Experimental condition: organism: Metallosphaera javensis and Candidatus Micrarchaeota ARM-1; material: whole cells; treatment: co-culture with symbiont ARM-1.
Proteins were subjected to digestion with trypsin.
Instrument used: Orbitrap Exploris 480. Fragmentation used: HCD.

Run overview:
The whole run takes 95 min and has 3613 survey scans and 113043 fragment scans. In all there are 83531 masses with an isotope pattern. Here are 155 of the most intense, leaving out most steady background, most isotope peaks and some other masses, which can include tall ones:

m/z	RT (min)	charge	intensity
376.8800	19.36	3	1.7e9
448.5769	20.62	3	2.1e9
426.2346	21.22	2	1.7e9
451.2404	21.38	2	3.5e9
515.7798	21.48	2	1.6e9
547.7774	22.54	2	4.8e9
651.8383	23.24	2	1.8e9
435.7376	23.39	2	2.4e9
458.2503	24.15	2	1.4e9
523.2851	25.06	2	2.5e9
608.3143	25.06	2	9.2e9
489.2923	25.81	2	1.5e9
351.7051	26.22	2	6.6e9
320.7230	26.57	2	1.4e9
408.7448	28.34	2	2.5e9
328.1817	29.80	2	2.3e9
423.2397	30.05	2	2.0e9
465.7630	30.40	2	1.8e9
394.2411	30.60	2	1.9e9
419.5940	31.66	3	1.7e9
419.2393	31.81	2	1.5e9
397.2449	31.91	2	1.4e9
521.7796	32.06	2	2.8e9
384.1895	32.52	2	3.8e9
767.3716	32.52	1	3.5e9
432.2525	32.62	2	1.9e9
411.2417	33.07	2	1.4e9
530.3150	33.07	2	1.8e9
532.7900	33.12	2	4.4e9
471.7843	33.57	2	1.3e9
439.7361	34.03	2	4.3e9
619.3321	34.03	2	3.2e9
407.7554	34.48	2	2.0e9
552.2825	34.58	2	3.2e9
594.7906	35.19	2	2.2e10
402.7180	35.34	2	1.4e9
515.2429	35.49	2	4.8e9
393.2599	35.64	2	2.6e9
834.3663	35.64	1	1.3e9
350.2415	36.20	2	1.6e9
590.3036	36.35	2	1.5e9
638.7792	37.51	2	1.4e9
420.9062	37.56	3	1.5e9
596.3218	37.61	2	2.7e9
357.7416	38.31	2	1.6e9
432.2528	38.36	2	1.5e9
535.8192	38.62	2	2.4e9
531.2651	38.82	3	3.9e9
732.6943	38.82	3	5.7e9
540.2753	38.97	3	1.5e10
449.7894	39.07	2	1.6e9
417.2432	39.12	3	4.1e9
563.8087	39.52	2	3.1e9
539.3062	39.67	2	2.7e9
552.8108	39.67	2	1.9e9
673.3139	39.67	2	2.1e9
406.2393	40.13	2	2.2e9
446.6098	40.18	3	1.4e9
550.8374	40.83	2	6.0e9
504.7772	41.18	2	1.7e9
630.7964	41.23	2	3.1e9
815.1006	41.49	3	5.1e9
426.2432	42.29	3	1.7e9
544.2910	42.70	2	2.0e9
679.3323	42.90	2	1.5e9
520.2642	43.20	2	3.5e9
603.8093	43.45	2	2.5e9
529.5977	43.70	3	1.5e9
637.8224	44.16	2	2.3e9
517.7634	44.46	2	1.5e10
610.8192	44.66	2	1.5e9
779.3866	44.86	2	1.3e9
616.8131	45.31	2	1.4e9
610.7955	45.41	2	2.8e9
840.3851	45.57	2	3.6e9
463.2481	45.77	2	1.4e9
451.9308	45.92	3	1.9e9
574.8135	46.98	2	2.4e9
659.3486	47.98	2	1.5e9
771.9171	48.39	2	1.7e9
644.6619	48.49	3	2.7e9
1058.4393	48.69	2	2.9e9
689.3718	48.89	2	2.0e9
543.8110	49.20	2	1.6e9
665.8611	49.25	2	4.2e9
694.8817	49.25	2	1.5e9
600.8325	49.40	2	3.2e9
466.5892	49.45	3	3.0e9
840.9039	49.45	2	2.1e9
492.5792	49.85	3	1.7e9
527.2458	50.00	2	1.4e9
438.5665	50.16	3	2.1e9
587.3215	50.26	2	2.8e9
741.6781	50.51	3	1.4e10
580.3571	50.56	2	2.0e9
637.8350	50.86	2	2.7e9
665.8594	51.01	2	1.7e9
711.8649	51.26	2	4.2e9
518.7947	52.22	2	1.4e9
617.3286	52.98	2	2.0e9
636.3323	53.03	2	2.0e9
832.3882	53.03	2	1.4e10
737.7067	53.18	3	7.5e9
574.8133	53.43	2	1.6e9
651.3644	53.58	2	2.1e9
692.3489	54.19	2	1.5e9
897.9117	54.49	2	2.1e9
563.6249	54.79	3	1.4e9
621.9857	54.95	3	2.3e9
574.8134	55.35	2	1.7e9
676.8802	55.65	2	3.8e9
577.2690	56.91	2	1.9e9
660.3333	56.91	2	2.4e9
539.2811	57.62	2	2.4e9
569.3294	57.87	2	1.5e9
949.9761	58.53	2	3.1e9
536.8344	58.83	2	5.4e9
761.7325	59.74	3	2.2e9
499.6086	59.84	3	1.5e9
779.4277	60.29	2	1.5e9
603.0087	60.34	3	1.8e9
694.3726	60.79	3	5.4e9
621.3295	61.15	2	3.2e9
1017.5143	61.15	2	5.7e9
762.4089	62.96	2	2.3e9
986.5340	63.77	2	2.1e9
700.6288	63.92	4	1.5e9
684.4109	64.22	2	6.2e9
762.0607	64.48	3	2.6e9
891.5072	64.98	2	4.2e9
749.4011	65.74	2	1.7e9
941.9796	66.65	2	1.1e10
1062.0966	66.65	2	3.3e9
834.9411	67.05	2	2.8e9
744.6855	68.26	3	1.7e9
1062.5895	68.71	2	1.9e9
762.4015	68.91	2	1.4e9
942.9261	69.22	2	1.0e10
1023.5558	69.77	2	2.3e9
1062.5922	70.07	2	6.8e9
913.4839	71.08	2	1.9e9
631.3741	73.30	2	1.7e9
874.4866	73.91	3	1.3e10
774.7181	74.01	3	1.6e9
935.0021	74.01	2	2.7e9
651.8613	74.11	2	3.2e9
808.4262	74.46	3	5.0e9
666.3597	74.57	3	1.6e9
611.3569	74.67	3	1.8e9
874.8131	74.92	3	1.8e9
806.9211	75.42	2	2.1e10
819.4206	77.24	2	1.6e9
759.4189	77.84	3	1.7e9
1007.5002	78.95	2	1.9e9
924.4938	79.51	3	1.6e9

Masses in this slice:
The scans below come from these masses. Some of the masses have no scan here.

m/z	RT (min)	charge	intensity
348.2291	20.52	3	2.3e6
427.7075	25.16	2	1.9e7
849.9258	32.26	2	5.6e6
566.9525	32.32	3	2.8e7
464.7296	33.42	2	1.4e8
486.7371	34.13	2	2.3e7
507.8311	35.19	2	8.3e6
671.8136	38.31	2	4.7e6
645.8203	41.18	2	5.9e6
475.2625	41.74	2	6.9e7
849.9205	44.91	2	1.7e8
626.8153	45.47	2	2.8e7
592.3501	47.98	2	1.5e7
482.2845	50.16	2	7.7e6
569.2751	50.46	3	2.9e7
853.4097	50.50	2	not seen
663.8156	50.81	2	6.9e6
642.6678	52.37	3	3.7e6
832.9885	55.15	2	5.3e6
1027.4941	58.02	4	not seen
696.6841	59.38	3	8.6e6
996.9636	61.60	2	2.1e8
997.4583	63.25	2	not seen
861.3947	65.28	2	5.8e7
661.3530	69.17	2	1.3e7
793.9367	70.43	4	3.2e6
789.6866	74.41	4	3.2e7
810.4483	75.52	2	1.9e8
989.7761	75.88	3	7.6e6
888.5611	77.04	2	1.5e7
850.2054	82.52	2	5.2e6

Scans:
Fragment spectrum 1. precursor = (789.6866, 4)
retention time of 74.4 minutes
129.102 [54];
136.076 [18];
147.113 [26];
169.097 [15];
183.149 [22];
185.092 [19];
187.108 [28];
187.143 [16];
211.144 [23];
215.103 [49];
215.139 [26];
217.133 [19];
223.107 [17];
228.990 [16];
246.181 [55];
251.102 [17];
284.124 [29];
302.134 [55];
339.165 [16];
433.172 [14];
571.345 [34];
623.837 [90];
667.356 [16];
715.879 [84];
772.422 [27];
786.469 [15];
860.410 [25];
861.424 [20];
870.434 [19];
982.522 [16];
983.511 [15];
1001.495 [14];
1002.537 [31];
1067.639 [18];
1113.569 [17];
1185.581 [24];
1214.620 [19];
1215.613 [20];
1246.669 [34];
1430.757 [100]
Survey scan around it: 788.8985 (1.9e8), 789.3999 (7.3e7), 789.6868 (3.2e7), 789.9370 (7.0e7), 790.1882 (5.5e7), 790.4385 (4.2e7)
Annotation:
147.113  y1
246.181  y2
571.345  y5
786.469  y7
1002.537  y9
1246.669  y11
623.837  y11++
667.356  y12++
1430.757  y13
715.879  y13++
772.422  y14++
215.103  b2
302.134  b3
433.172  b4
860.410  b8
129.102  y1-H2O
284.124  b3-H2O
187.108  a2
183.149  int. PL-CO
185.092  int. PS
187.143  int. LT-CO
211.144  int. PL
215.139  int. LT
Interpretation: VDSMISNLTKPLVTIIPSPFSESKPIDVK
Estimated probability: 0.90

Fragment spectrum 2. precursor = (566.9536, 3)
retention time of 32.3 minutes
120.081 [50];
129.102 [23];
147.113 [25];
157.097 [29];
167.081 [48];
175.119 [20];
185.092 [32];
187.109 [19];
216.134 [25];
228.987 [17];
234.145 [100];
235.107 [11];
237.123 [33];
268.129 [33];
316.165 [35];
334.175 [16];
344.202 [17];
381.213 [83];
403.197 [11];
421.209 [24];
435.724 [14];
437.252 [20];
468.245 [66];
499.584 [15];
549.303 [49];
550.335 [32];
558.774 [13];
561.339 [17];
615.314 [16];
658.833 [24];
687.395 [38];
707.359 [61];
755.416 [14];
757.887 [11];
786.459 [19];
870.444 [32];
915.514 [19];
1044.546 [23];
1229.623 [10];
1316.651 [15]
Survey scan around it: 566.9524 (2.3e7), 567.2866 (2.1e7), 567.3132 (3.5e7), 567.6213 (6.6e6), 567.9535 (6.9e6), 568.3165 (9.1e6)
Annotation:
175.119  y1
437.252  y3
550.335  y4
687.395  y5
344.202  y5++
786.459  y6
915.514  y7
1044.546  y8
1229.623  y10
615.314  y10++
1316.651  y11
658.833  y11++
707.359  y12++
757.887  y13++
185.092  b2
167.081  b2-H2O
268.129  b3-H2O
157.097  a2
Interpretation: PSTPSGQEEVHLYVR
Estimated probability: 0.99

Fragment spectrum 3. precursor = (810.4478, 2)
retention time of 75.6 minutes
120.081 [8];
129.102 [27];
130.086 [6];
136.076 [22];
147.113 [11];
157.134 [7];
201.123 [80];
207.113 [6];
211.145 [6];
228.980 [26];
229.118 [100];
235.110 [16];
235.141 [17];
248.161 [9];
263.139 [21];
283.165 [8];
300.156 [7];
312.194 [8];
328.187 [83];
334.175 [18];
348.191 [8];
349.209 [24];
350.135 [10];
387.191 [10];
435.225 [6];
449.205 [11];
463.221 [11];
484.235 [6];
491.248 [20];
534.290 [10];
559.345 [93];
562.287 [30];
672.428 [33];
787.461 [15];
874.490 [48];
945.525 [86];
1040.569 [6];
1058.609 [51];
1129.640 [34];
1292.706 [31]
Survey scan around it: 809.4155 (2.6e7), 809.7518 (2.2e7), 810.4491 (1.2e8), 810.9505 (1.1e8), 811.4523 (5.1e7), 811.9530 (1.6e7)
Annotation:
147.113  y1
248.161  y2
349.209  y3
559.345  y5
672.428  y6
787.461  y7
874.490  y8
945.525  y9
1058.609  y10
1129.640  y11
1292.706  y12
229.118  b2
328.187  b3
491.248  b4
562.287  b5
129.102  y1-H2O
130.086  y1-NH3
201.123  a2
534.290  a5
211.145  int. LP
263.139  int. VY
312.194  int. PLT
334.175  int. VYA
348.191  int. YAI
387.191  int. IASD
136.076  Y immonium
Interpretation: DIVYAIASDLPLTTK
Estimated probability: 0.99

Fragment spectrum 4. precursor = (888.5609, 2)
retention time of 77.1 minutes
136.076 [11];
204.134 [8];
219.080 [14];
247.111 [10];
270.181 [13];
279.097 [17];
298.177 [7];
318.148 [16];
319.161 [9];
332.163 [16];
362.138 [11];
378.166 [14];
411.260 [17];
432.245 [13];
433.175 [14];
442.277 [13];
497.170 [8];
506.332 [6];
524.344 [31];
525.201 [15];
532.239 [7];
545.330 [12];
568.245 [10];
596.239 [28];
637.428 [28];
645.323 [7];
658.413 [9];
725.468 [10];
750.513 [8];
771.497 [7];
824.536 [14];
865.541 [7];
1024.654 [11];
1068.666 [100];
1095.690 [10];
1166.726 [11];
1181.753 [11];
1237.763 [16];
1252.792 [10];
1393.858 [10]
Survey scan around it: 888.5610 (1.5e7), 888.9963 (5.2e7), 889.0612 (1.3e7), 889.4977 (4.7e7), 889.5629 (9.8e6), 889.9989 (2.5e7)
Annotation:
442.277  y4
725.468  y7
824.536  y8
1024.654  y10
1095.690  y11
1166.726  y12
1237.763  y13
1393.858  y15
270.181  b3
Interpretation: GIVIGVAAATVVGIIPGLR
Estimated probability: 0.99

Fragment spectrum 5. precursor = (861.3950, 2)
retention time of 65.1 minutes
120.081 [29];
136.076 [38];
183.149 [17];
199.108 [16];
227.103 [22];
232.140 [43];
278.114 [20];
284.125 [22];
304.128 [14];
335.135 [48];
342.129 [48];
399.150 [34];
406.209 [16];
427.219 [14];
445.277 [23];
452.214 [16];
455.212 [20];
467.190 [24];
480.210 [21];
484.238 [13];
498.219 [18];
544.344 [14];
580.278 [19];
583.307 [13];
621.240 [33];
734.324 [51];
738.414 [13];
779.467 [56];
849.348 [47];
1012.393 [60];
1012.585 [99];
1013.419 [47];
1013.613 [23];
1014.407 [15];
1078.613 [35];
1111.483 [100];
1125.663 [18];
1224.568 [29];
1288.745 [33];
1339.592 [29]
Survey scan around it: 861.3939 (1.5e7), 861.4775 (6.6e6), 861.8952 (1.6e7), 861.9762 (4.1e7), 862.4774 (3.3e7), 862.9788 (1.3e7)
Annotation:
232.140  y2
621.240  y6
734.324  y7
849.348  y8
1111.483  y10
1224.568  y11
1339.592  y12
498.219  b5
480.210  b5-H2O
284.125  int. GPE
342.129  int. PED
399.150  int. GPED
455.212  int. PEDI
136.076  Y immonium
Interpretation: VGPEDIVYDLGC[Carbamidomethyl]GDGR
Estimated probability: 0.90

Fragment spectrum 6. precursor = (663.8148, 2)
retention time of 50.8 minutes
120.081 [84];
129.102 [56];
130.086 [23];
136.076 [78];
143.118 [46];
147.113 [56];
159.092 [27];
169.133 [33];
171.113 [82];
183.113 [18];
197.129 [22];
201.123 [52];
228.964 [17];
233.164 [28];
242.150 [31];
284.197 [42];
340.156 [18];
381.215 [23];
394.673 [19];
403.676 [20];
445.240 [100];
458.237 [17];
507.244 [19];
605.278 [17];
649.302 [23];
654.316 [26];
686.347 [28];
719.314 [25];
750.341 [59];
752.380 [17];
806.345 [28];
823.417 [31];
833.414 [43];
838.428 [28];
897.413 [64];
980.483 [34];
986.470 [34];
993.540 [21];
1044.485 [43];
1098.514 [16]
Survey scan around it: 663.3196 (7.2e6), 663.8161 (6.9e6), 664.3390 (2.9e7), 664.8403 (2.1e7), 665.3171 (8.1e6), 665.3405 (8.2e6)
Annotation:
147.113  y1
507.244  y5
654.316  y6
838.428  y8
1098.514  y10
129.102  y1-H2O
130.086  y1-NH3
340.156  b3-H2O
201.123  a2
120.081  F immonium
Interpretation: EVEMALFGSESK
Estimated probability: 0.90

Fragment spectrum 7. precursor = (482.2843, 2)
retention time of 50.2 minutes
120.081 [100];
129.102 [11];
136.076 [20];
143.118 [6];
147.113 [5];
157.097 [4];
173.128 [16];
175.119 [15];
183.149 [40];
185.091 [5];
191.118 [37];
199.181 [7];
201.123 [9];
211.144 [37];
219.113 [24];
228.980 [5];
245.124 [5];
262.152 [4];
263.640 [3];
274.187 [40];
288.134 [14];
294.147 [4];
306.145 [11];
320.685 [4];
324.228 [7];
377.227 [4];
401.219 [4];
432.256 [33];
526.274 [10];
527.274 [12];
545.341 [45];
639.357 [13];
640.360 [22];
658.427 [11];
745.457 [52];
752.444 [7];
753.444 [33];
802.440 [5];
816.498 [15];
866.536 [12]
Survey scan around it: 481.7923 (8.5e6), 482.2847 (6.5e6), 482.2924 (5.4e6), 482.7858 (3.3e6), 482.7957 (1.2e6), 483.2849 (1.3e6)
Annotation:
175.119  y1
262.152  y2
432.256  y4
545.341  y5
658.427  y6
745.457  y7
816.498  y8
219.113  b2
306.145  b3
245.124  y2-NH3
288.134  b3-H2O
401.219  b4-H2O
191.118  a2
173.128  int. SI-CO
201.123  int. SI
120.081  F immonium
Interpretation: FASILGISR
Estimated probability: 0.99

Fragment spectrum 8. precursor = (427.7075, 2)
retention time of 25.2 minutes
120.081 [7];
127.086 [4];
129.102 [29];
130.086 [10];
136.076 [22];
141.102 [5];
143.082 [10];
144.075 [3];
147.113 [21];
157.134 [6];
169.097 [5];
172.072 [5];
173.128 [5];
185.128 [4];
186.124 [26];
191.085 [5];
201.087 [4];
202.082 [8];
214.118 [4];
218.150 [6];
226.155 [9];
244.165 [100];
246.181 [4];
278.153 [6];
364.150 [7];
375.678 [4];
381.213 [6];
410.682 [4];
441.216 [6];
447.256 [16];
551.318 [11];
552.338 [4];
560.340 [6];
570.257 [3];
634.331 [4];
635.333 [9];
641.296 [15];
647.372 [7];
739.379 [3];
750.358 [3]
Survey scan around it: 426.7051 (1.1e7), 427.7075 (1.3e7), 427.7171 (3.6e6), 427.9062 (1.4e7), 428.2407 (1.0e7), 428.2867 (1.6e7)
Annotation:
147.113  y1
278.153  y2
441.216  y3
570.257  y4
641.296  y5
214.118  b2
129.102  y1-H2O
130.086  y1-NH3
186.124  a2
364.150  int. AEY
136.076  Y immonium
Interpretation: NVAEYMK
Estimated probability: 0.98

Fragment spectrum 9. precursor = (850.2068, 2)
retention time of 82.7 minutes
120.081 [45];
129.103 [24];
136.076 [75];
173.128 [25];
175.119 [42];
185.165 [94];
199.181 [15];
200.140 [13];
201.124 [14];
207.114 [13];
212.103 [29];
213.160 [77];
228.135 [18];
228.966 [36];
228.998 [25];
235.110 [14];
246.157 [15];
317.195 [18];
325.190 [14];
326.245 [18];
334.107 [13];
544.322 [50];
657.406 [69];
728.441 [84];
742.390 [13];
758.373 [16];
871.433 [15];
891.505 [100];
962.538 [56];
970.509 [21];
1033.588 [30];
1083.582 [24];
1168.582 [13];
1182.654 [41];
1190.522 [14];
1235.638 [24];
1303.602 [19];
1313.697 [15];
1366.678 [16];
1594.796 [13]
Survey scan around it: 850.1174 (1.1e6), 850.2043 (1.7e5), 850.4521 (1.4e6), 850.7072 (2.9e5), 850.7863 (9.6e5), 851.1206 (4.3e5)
Annotation: none made
Interpretation: unassigned

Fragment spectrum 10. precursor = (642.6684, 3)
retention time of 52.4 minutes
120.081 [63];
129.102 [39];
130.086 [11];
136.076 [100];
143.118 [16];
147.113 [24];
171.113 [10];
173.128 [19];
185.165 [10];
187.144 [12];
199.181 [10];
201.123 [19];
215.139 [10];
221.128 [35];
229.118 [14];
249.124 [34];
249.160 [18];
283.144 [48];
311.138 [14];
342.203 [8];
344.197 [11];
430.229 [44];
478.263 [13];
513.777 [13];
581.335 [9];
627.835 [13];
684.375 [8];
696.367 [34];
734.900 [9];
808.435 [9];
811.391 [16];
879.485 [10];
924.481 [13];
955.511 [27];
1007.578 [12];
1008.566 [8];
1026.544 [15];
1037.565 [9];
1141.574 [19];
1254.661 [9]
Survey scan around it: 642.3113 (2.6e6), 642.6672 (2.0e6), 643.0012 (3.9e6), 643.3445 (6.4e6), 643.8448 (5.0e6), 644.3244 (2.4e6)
Annotation:
147.113  y1
955.511  y8
478.263  y8++
1026.544  y9
513.777  y9++
1141.574  y10
1254.661  y11
627.835  y11++
684.375  y12++
734.900  y13++
808.435  y14++
311.138  b2
129.102  y1-H2O
130.086  y1-NH3
283.144  a2
187.144  int. TI-CO
201.123  int. ID-CO
215.139  int. TI
221.128  int. FT-CO
229.118  int. ID
249.124  int. FT
342.203  int. IID
120.081  F immonium
136.076  Y immonium
Interpretation: YFFTIIDAPGHRDFVK
Estimated probability: 0.99

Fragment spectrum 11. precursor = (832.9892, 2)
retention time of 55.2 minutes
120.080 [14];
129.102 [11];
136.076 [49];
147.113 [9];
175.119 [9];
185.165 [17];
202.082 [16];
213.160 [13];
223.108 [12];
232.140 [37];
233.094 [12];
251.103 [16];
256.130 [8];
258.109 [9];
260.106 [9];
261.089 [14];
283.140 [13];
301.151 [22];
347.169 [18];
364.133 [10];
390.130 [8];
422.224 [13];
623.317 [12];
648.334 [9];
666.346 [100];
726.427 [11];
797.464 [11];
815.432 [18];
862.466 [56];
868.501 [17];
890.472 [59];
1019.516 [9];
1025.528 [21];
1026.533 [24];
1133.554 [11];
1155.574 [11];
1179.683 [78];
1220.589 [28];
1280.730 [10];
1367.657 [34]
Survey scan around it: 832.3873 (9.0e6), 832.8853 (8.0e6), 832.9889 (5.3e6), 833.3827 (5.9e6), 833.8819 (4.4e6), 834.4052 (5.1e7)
Annotation:
175.119  y1
726.427  y7
1179.683  y12
1280.730  y13
213.160  b2
185.165  a2
Interpretation: VITATPTLAAGVNLPAR
Estimated probability: 0.90

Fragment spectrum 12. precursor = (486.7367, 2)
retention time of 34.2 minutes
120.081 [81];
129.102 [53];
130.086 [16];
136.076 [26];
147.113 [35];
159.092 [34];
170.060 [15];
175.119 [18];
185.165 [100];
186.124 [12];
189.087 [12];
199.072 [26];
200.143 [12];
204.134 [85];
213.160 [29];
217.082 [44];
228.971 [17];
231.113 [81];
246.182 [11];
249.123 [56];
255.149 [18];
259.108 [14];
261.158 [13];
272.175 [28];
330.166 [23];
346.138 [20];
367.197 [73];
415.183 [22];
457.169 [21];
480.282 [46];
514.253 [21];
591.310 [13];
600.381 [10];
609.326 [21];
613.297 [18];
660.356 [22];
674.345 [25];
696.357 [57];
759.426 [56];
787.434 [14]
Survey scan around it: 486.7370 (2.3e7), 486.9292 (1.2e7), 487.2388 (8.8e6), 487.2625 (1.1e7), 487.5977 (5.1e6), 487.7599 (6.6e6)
Annotation:
147.113  y1
204.134  y2
367.197  y3
480.282  y4
609.326  y5
696.357  y6
129.102  y1-H2O
130.086  y1-NH3
186.124  y2-H2O
591.310  y5-H2O
259.108  b2-H2O
346.138  b3-H2O
249.123  a2
189.087  int. SE-CO
199.072  int. SE-H2O
217.082  int. SE
330.166  int. SEL
120.081  F immonium
136.076  Y immonium
Interpretation: EFSELYGK
Estimated probability: 0.99

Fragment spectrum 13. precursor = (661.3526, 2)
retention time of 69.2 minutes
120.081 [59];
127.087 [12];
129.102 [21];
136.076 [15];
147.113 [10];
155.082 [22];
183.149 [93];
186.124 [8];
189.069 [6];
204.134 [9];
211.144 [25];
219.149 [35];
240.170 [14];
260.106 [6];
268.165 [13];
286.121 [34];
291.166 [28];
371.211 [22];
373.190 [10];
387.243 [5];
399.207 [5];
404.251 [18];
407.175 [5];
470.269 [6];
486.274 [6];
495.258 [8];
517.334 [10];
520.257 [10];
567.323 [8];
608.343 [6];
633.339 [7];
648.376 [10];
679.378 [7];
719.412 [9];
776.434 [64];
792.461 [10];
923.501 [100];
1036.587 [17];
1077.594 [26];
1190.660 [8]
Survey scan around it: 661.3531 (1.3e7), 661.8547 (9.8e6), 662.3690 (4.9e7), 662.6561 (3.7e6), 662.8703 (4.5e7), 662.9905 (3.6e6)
Annotation:
147.113  y1
204.134  y2
291.166  y3
404.251  y4
517.334  y5
648.376  y6
719.412  y7
776.434  y8
923.501  y9
1036.587  y10
567.323  y11++
1190.660  y12
189.069  b2
286.121  b3
399.207  b4
129.102  y1-H2O
186.124  y2-H2O
371.211  a4
127.087  int. GP-CO
155.082  int. GP
183.149  int. PI-CO
211.144  int. PI
260.106  int. GAM
268.165  int. GPI
373.190  int. GAML
407.175  int. FGAM
486.274  int. PIFGA
120.081  F immonium
Interpretation: MGPIFGAMLLSGK
Estimated probability: 0.99

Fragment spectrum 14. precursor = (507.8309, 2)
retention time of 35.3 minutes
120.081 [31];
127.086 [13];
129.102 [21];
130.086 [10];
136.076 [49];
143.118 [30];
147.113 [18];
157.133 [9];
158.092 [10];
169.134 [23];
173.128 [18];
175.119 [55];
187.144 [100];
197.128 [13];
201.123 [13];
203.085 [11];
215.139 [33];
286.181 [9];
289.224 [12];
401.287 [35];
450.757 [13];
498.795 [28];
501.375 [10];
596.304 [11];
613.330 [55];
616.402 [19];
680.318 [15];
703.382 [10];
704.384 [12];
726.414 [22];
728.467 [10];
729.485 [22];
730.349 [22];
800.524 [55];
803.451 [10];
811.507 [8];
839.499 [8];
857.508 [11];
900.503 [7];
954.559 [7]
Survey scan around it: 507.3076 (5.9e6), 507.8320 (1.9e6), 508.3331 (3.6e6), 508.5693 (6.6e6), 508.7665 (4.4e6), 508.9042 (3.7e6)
Annotation:
147.113  y1
289.224  y2
501.375  y4
616.402  y5
729.485  y6
800.524  y7
215.139  b2
129.102  y1-H2O
130.086  y1-NH3
197.128  b2-H2O
187.144  a2
Interpretation: TLALDIVK[Methyl]K
Estimated probability: 0.90

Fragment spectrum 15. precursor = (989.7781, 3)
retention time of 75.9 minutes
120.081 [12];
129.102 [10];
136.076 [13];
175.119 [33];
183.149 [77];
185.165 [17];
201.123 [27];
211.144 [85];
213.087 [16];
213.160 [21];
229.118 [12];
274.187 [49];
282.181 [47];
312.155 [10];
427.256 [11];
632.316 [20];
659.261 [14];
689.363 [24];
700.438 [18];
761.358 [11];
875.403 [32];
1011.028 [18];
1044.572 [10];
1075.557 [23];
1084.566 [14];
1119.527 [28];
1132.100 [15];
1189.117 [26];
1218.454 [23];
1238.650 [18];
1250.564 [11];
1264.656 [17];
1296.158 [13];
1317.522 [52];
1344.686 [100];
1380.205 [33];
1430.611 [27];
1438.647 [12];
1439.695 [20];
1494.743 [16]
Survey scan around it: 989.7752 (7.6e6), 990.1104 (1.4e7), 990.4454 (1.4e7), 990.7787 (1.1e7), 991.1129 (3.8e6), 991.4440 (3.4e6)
Annotation: none made
Interpretation: none found

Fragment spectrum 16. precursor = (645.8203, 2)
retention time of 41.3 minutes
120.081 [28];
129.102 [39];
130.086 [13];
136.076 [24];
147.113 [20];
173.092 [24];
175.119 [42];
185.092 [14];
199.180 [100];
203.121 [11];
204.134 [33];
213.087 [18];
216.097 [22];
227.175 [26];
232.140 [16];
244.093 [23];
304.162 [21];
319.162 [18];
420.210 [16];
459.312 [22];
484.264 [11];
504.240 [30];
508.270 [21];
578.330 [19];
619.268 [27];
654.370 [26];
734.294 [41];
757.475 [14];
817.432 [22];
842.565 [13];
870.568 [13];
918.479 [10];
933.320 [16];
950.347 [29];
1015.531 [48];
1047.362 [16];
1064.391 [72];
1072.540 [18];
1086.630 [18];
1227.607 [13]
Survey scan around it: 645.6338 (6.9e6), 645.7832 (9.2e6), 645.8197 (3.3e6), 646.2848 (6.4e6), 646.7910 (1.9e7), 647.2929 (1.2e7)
Annotation: none made
Interpretation: unidentified
A peptide near this m/z would explain some peaks: NEFTTDPDPTYGITHAR, charge 3, m/z 645.63; its peaks: y1 175.119, b2 244.093, y4 484.264, y6 654.370, y7 817.432, y8 918.479, y9 1015.531, y11 1227.607

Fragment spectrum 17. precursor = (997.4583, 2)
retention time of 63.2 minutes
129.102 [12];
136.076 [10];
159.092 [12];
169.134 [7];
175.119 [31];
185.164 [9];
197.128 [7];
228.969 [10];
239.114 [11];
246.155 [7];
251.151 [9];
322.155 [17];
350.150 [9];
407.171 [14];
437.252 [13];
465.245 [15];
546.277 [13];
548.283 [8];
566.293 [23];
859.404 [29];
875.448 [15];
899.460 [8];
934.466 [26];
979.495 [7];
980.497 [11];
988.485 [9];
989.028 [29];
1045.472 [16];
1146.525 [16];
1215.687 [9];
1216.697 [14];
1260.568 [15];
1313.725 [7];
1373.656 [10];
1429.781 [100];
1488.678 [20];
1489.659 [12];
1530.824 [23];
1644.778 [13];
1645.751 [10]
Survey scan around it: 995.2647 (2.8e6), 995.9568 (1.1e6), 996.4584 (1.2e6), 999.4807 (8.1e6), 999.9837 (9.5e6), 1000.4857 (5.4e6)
Annotation:
175.119  y1
246.155  y2
546.277  y4
859.404  y7
1045.472  y9
1146.525  y10
1260.568  y11
1373.656  y12
1488.678  y13
1644.778  y15
350.150  b2
407.171  b3
322.155  a2
136.076  Y immonium
159.092  W immonium
Interpretation: WYGVDLNTGQ[Deamidated]PTDNWAR
Estimated probability: 0.95

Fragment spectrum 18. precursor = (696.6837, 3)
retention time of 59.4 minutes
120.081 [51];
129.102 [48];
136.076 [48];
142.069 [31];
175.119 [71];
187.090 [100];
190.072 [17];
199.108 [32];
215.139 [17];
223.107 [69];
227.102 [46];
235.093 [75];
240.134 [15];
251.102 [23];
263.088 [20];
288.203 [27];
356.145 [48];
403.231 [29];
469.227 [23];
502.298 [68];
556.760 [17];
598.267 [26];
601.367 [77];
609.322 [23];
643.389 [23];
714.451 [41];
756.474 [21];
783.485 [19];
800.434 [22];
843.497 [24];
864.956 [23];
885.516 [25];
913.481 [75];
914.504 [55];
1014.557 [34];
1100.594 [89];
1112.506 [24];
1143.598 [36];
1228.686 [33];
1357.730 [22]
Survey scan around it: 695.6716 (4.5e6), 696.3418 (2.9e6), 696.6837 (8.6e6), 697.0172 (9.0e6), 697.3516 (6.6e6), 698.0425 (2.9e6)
Annotation:
1228.686  y11
1357.730  y12
800.434  y14++
864.956  y15++
913.481  y16++
609.322  y16+++
263.088  b2
129.102  y1-H2O
235.093  a2
Interpretation: MMPEELERGD[Methyl]AEIVVLDK
Estimated probability: 0.15
Also possible: MMPEELERGDAEIVVLD[Methyl]K (prob. 0.10); MMPEELERGDAE[Methyl]IVVLDK (prob. 0.05); MMPEELER[Methyl]GDAEIVVLDK (prob. 0.05); anything else (prob. 0.65)

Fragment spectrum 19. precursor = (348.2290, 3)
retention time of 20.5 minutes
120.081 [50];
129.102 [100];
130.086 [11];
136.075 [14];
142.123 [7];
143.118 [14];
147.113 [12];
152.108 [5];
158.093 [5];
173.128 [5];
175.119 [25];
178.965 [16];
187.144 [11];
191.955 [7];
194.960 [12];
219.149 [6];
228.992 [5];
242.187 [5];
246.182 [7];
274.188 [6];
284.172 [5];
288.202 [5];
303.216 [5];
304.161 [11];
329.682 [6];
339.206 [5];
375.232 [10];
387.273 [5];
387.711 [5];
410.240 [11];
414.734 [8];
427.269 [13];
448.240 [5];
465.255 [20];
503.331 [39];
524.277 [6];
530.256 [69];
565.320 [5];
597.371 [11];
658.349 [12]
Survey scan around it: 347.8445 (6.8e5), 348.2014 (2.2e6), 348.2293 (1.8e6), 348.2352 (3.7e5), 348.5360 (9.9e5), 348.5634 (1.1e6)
Annotation:
147.113  y1
303.216  y2
152.108  y2++
503.331  y4
242.187  b2
427.269  b4
129.102  y1-H2O
130.086  y1-NH3
339.206  b3-NH3
410.240  b4-NH3
Interpretation: KLNAISLRK
Estimated probability: 0.99

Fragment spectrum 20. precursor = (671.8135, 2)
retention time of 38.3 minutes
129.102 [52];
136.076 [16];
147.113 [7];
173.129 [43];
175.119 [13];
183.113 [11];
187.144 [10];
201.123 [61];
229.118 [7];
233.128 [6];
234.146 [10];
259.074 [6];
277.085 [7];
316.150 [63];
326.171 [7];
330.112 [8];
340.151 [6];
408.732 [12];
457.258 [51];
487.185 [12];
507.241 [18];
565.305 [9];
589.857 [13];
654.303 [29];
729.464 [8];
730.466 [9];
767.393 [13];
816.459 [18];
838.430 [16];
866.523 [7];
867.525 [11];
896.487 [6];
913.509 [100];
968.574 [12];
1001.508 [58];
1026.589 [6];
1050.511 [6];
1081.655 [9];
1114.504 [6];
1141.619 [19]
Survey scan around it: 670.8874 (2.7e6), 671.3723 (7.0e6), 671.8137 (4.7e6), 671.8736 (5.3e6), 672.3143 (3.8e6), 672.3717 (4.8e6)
Against scan 6, this peptide measures about 16.00 Da heavier. Recurring here: that scan's y1, y5, y6 and y8. Moved by the same mass: scan 6's y10 to 1114.504.
Annotation:
147.113  y1
234.146  y2
507.241  y5
654.303  y6
767.393  y7
838.430  y8
1114.504  y10
229.118  b2
129.102  y1-H2O
1050.511  y10-CH4SO
340.151  b3-H2O
487.185  b4-H2O
201.123  a2
Interpretation: EVEM[Oxidation]ALFGSESK
Estimated probability: 0.99
Probably co-isolated: TVDIPPQTTITR, charge 2, m/z 671.37; its peaks: y1 175.119, b3 316.150, y7 816.459, y8 913.509, y9 1026.589, y10 1141.619

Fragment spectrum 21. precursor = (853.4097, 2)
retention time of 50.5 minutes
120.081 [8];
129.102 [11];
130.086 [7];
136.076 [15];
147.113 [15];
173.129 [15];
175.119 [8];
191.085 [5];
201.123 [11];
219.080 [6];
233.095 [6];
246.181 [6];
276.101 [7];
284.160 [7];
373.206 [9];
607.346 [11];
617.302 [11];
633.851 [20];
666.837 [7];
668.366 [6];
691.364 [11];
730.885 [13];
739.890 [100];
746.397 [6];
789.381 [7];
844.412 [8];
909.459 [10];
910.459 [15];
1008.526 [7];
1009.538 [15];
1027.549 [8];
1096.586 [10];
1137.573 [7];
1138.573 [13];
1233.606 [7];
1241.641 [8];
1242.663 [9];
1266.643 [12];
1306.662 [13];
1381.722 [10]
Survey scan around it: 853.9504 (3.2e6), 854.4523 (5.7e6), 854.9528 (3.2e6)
Annotation:
147.113  y1
607.346  y5
1027.549  y8
1241.641  y10
129.102  y1-H2O
130.086  y1-NH3
1009.538  y8-H2O
233.095  a2
844.412  precursor-H2O++
120.081  F immonium
136.076  Y immonium
Interpretation: EMGFN[Deamidated]VEKYPYSIK
Estimated probability: 0.80
Also possible: anything else (prob. 0.20)

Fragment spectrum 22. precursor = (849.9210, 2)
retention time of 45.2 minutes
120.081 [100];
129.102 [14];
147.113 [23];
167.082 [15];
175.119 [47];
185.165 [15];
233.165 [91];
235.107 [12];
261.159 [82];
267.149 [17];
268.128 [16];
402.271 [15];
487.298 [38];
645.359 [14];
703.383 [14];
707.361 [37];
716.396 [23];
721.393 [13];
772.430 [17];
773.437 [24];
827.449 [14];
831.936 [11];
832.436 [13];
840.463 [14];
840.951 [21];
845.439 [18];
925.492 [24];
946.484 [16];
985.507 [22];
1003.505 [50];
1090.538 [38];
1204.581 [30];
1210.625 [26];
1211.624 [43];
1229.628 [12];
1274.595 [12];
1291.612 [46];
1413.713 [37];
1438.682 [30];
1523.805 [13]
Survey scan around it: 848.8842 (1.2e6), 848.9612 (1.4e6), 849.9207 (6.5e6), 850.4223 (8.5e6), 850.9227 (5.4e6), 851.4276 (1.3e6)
Same neutral mass as scan 2, in a different charge state, but 13 min later. Recurring here: that scan's y1, y10 and y12++.
Annotation:
175.119  y1
1229.628  y10
1413.713  y12
707.361  y12++
1211.624  y10-H2O
167.082  b2-H2O
268.128  b3-H2O
Interpretation: PSTPSGQEEVHLYVR
Estimated probability: 0.60
Also possible: anything else (prob. 0.40)

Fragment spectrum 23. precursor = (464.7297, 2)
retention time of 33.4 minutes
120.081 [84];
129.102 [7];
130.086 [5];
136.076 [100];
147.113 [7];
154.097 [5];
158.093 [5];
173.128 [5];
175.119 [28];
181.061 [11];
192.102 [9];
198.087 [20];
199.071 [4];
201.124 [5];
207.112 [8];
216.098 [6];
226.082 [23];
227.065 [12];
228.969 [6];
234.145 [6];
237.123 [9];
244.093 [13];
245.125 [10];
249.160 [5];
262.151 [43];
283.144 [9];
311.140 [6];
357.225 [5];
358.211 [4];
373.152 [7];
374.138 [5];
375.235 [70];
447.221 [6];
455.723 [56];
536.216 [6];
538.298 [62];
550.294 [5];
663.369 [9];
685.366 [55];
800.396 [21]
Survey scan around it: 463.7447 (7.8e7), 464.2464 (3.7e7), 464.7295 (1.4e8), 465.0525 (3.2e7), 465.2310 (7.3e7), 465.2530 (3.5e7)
Annotation:
175.119  y1
262.151  y2
375.235  y3
538.298  y4
685.366  y5
800.396  y6
244.093  b2
158.093  y1-NH3
245.125  y2-NH3
357.225  y3-H2O
358.211  y3-NH3
226.082  b2-H2O
227.065  b2-NH3
373.152  b3-H2O
374.138  b3-NH3
536.216  b4-H2O
216.098  a2
455.723  precursor-H2O++
173.128  int. LS-CO
201.124  int. LS
283.144  int. FY-CO
311.140  int. FY
120.081  F immonium
136.076  Y immonium
Interpretation: QDFYLSR
Estimated probability: 0.99

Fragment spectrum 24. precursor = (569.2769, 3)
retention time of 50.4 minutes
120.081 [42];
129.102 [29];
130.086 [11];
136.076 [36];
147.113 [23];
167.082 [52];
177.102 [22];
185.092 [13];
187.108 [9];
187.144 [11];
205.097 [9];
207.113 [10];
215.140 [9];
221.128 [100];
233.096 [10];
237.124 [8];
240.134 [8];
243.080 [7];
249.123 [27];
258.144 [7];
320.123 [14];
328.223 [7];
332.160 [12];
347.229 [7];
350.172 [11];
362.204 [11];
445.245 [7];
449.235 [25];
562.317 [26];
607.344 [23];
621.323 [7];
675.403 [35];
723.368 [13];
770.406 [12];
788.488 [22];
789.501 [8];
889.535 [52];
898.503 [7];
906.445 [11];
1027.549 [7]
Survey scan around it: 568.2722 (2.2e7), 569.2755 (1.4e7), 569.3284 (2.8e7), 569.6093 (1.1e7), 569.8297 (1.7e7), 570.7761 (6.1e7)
Annotation:
147.113  y1
347.229  y3
607.344  y5
770.406  y6
898.503  y7
1027.549  y8
621.323  y10++
723.368  y12++
129.102  y1-H2O
130.086  y1-NH3
243.080  b2-H2O
233.096  a2
320.123  int. GFN[Deamidated]
120.081  F immonium
136.076  Y immonium
Interpretation: EMGFN[Deamidated]VEKYPYSIK
Estimated probability: 0.95

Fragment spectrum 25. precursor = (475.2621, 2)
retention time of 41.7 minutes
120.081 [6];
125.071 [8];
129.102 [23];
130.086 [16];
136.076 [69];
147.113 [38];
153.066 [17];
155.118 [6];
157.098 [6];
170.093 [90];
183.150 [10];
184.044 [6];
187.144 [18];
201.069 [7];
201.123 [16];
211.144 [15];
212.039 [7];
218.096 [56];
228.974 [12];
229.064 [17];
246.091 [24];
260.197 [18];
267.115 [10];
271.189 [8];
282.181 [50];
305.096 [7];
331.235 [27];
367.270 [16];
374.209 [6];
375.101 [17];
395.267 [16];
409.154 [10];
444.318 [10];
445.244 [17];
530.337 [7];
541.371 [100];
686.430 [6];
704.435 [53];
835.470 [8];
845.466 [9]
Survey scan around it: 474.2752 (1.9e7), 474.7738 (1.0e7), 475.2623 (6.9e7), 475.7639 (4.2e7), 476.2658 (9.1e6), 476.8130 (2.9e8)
Annotation:
147.113  y1
260.197  y2
331.235  y3
444.318  y4
541.371  y5
271.189  y5++
704.435  y6
835.470  y7
246.091  b2
409.154  b3
129.102  y1-H2O
130.086  y1-NH3
229.064  b2-NH3
218.096  a2
183.150  int. PL-CO
211.144  int. PL
282.181  int. PLA
374.209  int. YPL
395.267  int. PLAI
445.244  int. YPLA
136.076  Y immonium
Interpretation: NMYPLAIK
Estimated probability: 0.99

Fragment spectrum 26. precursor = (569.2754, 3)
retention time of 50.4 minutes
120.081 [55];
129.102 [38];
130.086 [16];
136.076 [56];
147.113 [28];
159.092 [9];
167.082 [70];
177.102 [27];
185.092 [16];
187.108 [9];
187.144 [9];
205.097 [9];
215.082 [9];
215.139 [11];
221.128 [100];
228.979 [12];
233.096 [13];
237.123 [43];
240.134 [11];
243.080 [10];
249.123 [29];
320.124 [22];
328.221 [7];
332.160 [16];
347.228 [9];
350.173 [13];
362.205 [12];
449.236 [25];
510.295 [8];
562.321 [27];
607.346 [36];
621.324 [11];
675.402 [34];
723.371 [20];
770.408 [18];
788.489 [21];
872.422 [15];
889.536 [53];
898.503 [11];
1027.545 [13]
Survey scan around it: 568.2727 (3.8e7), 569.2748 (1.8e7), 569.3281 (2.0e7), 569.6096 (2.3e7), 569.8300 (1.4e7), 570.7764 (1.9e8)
The same precursor as scan 24 and at about the same time. Shared peaks include that scan's y1, y3, y5, y6, y7, y8, y10++ and y12++.
Annotation:
147.113  y1
347.228  y3
510.295  y4
607.346  y5
770.408  y6
898.503  y7
1027.545  y8
621.324  y10++
723.371  y12++
129.102  y1-H2O
130.086  y1-NH3
243.080  b2-H2O
233.096  a2
320.124  int. GFN[Deamidated]
120.081  F immonium
136.076  Y immonium
Interpretation: EMGFN[Deamidated]VEKYPYSIK
Estimated probability: 0.95

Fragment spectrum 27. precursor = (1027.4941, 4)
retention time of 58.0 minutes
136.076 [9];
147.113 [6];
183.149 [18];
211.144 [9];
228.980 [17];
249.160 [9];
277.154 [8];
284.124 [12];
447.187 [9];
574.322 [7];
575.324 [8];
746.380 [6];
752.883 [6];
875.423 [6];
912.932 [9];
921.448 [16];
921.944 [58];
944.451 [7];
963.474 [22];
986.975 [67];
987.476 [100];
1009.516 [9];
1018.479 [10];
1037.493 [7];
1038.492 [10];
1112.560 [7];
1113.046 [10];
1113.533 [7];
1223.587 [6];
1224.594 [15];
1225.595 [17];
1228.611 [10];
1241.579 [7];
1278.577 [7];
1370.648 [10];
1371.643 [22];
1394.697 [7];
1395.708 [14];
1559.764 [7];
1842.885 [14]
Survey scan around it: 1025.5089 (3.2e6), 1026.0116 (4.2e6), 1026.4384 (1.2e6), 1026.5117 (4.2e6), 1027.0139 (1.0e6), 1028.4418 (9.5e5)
Annotation:
1278.577  y11
1112.560  b22++
136.076  Y immonium
Interpretation: AVVGDNAFGHEAGIHVHGVIENPLTYEPM[Oxidation]SPEEVGNFR via the M+2 peak
Estimated probability: 0.45
Also possible: anything else (prob. 0.55)

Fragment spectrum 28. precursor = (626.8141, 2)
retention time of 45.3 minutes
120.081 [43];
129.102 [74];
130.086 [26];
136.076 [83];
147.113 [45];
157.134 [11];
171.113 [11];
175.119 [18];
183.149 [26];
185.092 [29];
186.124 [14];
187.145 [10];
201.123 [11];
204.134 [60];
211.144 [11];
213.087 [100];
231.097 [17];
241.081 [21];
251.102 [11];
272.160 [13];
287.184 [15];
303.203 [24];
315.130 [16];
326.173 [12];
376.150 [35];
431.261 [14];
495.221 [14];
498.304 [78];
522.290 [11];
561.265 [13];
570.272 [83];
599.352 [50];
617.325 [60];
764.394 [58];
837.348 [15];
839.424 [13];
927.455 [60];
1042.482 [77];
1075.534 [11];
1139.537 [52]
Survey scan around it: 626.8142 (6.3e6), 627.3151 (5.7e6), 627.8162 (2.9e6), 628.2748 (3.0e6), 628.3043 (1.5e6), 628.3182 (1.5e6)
Annotation:
147.113  y1
204.134  y2
303.203  y3
431.261  y4
617.325  y6
764.394  y7
927.455  y8
1042.482  y9
1139.537  y10
570.272  y10++
211.144  b2
326.173  b3
129.102  y1-H2O
130.086  y1-NH3
186.124  y2-H2O
561.265  y10-H2O++
183.149  a2
185.092  int. PD-CO
213.087  int. PD
315.130  int. GEQ
376.150  int. PDY
120.081  F immonium
136.076  Y immonium
Interpretation: IPDYFGEQVGK
Estimated probability: 0.99

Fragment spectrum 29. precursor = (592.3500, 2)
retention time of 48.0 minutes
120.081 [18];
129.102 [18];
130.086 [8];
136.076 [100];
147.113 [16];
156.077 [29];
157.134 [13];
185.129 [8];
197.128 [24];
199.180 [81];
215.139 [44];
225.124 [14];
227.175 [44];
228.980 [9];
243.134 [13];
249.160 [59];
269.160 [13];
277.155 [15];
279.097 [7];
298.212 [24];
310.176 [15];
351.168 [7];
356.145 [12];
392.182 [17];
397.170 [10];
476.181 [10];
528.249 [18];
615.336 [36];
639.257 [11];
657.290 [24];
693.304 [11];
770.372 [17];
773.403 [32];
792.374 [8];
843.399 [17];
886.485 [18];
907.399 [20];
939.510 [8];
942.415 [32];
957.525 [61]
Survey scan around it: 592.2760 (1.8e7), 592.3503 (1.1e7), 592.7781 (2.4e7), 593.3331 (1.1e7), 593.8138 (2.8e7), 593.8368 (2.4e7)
Annotation:
147.113  y1
615.336  y5
773.403  y7
886.485  y8
957.525  y9
227.175  b2
298.212  b3
129.102  y1-H2O
130.086  y1-NH3
939.510  y9-H2O
199.180  a2
356.145  int. PEE
Interpretation: IIALGTPEELK
Estimated probability: 0.99

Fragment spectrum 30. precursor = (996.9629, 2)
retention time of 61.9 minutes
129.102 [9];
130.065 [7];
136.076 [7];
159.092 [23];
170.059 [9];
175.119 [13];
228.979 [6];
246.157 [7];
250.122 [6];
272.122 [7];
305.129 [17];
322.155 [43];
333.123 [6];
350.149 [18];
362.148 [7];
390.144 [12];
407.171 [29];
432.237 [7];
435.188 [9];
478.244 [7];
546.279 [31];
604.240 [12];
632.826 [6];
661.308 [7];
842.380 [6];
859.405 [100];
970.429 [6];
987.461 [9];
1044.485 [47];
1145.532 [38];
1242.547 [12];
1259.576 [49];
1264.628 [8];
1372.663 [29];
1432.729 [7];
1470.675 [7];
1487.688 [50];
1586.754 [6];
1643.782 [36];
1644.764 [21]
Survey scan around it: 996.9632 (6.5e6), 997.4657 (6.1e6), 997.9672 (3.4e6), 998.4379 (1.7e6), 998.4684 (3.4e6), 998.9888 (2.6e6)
Against scan 17, the neutral mass is about 0.99 Da lighter. The peaks in common include that scan's b2, b3, y1, y2, y4 and y7. Shifted by that mass: scan 17's y9 to 1044.485, y10 to 1145.532, y11 to 1259.576, y12 to 1372.663, y13 to 1487.688.
Annotation:
175.119  y1
246.157  y2
432.237  y3
546.279  y4
661.308  y5
859.405  y7
987.461  y8
1044.485  y9
1145.532  y10
1259.576  y11
1372.663  y12
1487.688  y13
1586.754  y14
1643.782  y15
350.149  b2
407.171  b3
842.380  y7-NH3
970.429  y8-NH3
1242.547  y11-NH3
322.155  a2
272.122  int. GVD
435.188  int. YGVD
136.076  Y immonium
159.092  W immonium
Interpretation: WYGVDLNTGQPTDNWAR
Estimated probability: 0.99

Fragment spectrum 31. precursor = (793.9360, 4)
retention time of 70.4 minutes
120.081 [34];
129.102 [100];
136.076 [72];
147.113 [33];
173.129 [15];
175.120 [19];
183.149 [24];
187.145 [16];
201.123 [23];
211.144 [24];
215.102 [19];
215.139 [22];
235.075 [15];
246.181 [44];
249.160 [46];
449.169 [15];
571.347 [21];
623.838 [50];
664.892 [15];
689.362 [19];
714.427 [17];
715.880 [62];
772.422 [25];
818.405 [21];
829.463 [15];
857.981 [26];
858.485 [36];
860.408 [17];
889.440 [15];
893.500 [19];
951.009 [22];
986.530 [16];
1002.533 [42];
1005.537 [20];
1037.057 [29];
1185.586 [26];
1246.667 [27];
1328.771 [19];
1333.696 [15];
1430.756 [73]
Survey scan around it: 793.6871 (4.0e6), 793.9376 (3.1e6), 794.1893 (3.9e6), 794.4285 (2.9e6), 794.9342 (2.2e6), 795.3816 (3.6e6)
Annotation:
147.113  y1
246.181  y2
571.347  y5
1246.667  y11
623.838  y11++
1333.696  y12
1430.756  y13
715.880  y13++
772.422  y14++
215.102  b2
449.169  b4
129.102  y1-H2O
1185.586  b11-NH3
173.129  int. IS-CO
183.149  int. PL-CO
187.145  int. LT-CO
201.123  int. IS
211.144  int. PL
215.139  int. LT
235.075  int. SM[Oxidation]
120.081  F immonium
Interpretation: VDSM[Oxidation]ISNLTKPLVTIIPSPFSESKPIDVK via the M+1 peak
Estimated probability: 0.90

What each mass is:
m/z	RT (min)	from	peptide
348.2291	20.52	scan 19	KLNAISLRK
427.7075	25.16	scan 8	NVAEYMK
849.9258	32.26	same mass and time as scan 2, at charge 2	PSTPSGQEEVHLYVR
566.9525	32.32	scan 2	PSTPSGQEEVHLYVR
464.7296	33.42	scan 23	QDFYLSR
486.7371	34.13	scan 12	EFSELYGK
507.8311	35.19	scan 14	TLALDIVK[Methyl]K
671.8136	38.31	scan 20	EVEM[Oxidation]ALFGSESK
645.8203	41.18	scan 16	unassigned
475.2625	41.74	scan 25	NMYPLAIK
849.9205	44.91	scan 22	PSTPSGQEEVHLYVR (uncertain)
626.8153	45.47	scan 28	IPDYFGEQVGK
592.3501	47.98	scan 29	IIALGTPEELK
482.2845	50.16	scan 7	FASILGISR
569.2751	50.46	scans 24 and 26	EMGFN[Deamidated]VEKYPYSIK
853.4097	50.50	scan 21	EMGFN[Deamidated]VEKYPYSIK (uncertain)
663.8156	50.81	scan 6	EVEMALFGSESK
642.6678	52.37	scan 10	YFFTIIDAPGHRDFVK
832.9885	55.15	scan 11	VITATPTLAAGVNLPAR
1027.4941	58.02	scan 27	AVVGDNAFGHEAGIHVHGVIENPLTYEPM[Oxidation]SPEEVGNFR via the M+2 peak (only a guess)
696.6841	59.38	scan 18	MMPEELERGD[Methyl]AEIVVLDK (only a guess)
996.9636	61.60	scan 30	WYGVDLNTGQPTDNWAR
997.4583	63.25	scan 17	WYGVDLNTGQ[Deamidated]PTDNWAR
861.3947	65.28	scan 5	VGPEDIVYDLGC[Carbamidomethyl]GDGR
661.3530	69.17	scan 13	MGPIFGAMLLSGK
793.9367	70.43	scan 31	VDSM[Oxidation]ISNLTKPLVTIIPSPFSESKPIDVK via the M+1 peak
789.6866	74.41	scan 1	VDSMISNLTKPLVTIIPSPFSESKPIDVK
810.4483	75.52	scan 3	DIVYAIASDLPLTTK
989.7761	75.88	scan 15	unassigned
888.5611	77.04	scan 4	GIVIGVAAATVVGIIPGLR
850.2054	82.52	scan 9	unassigned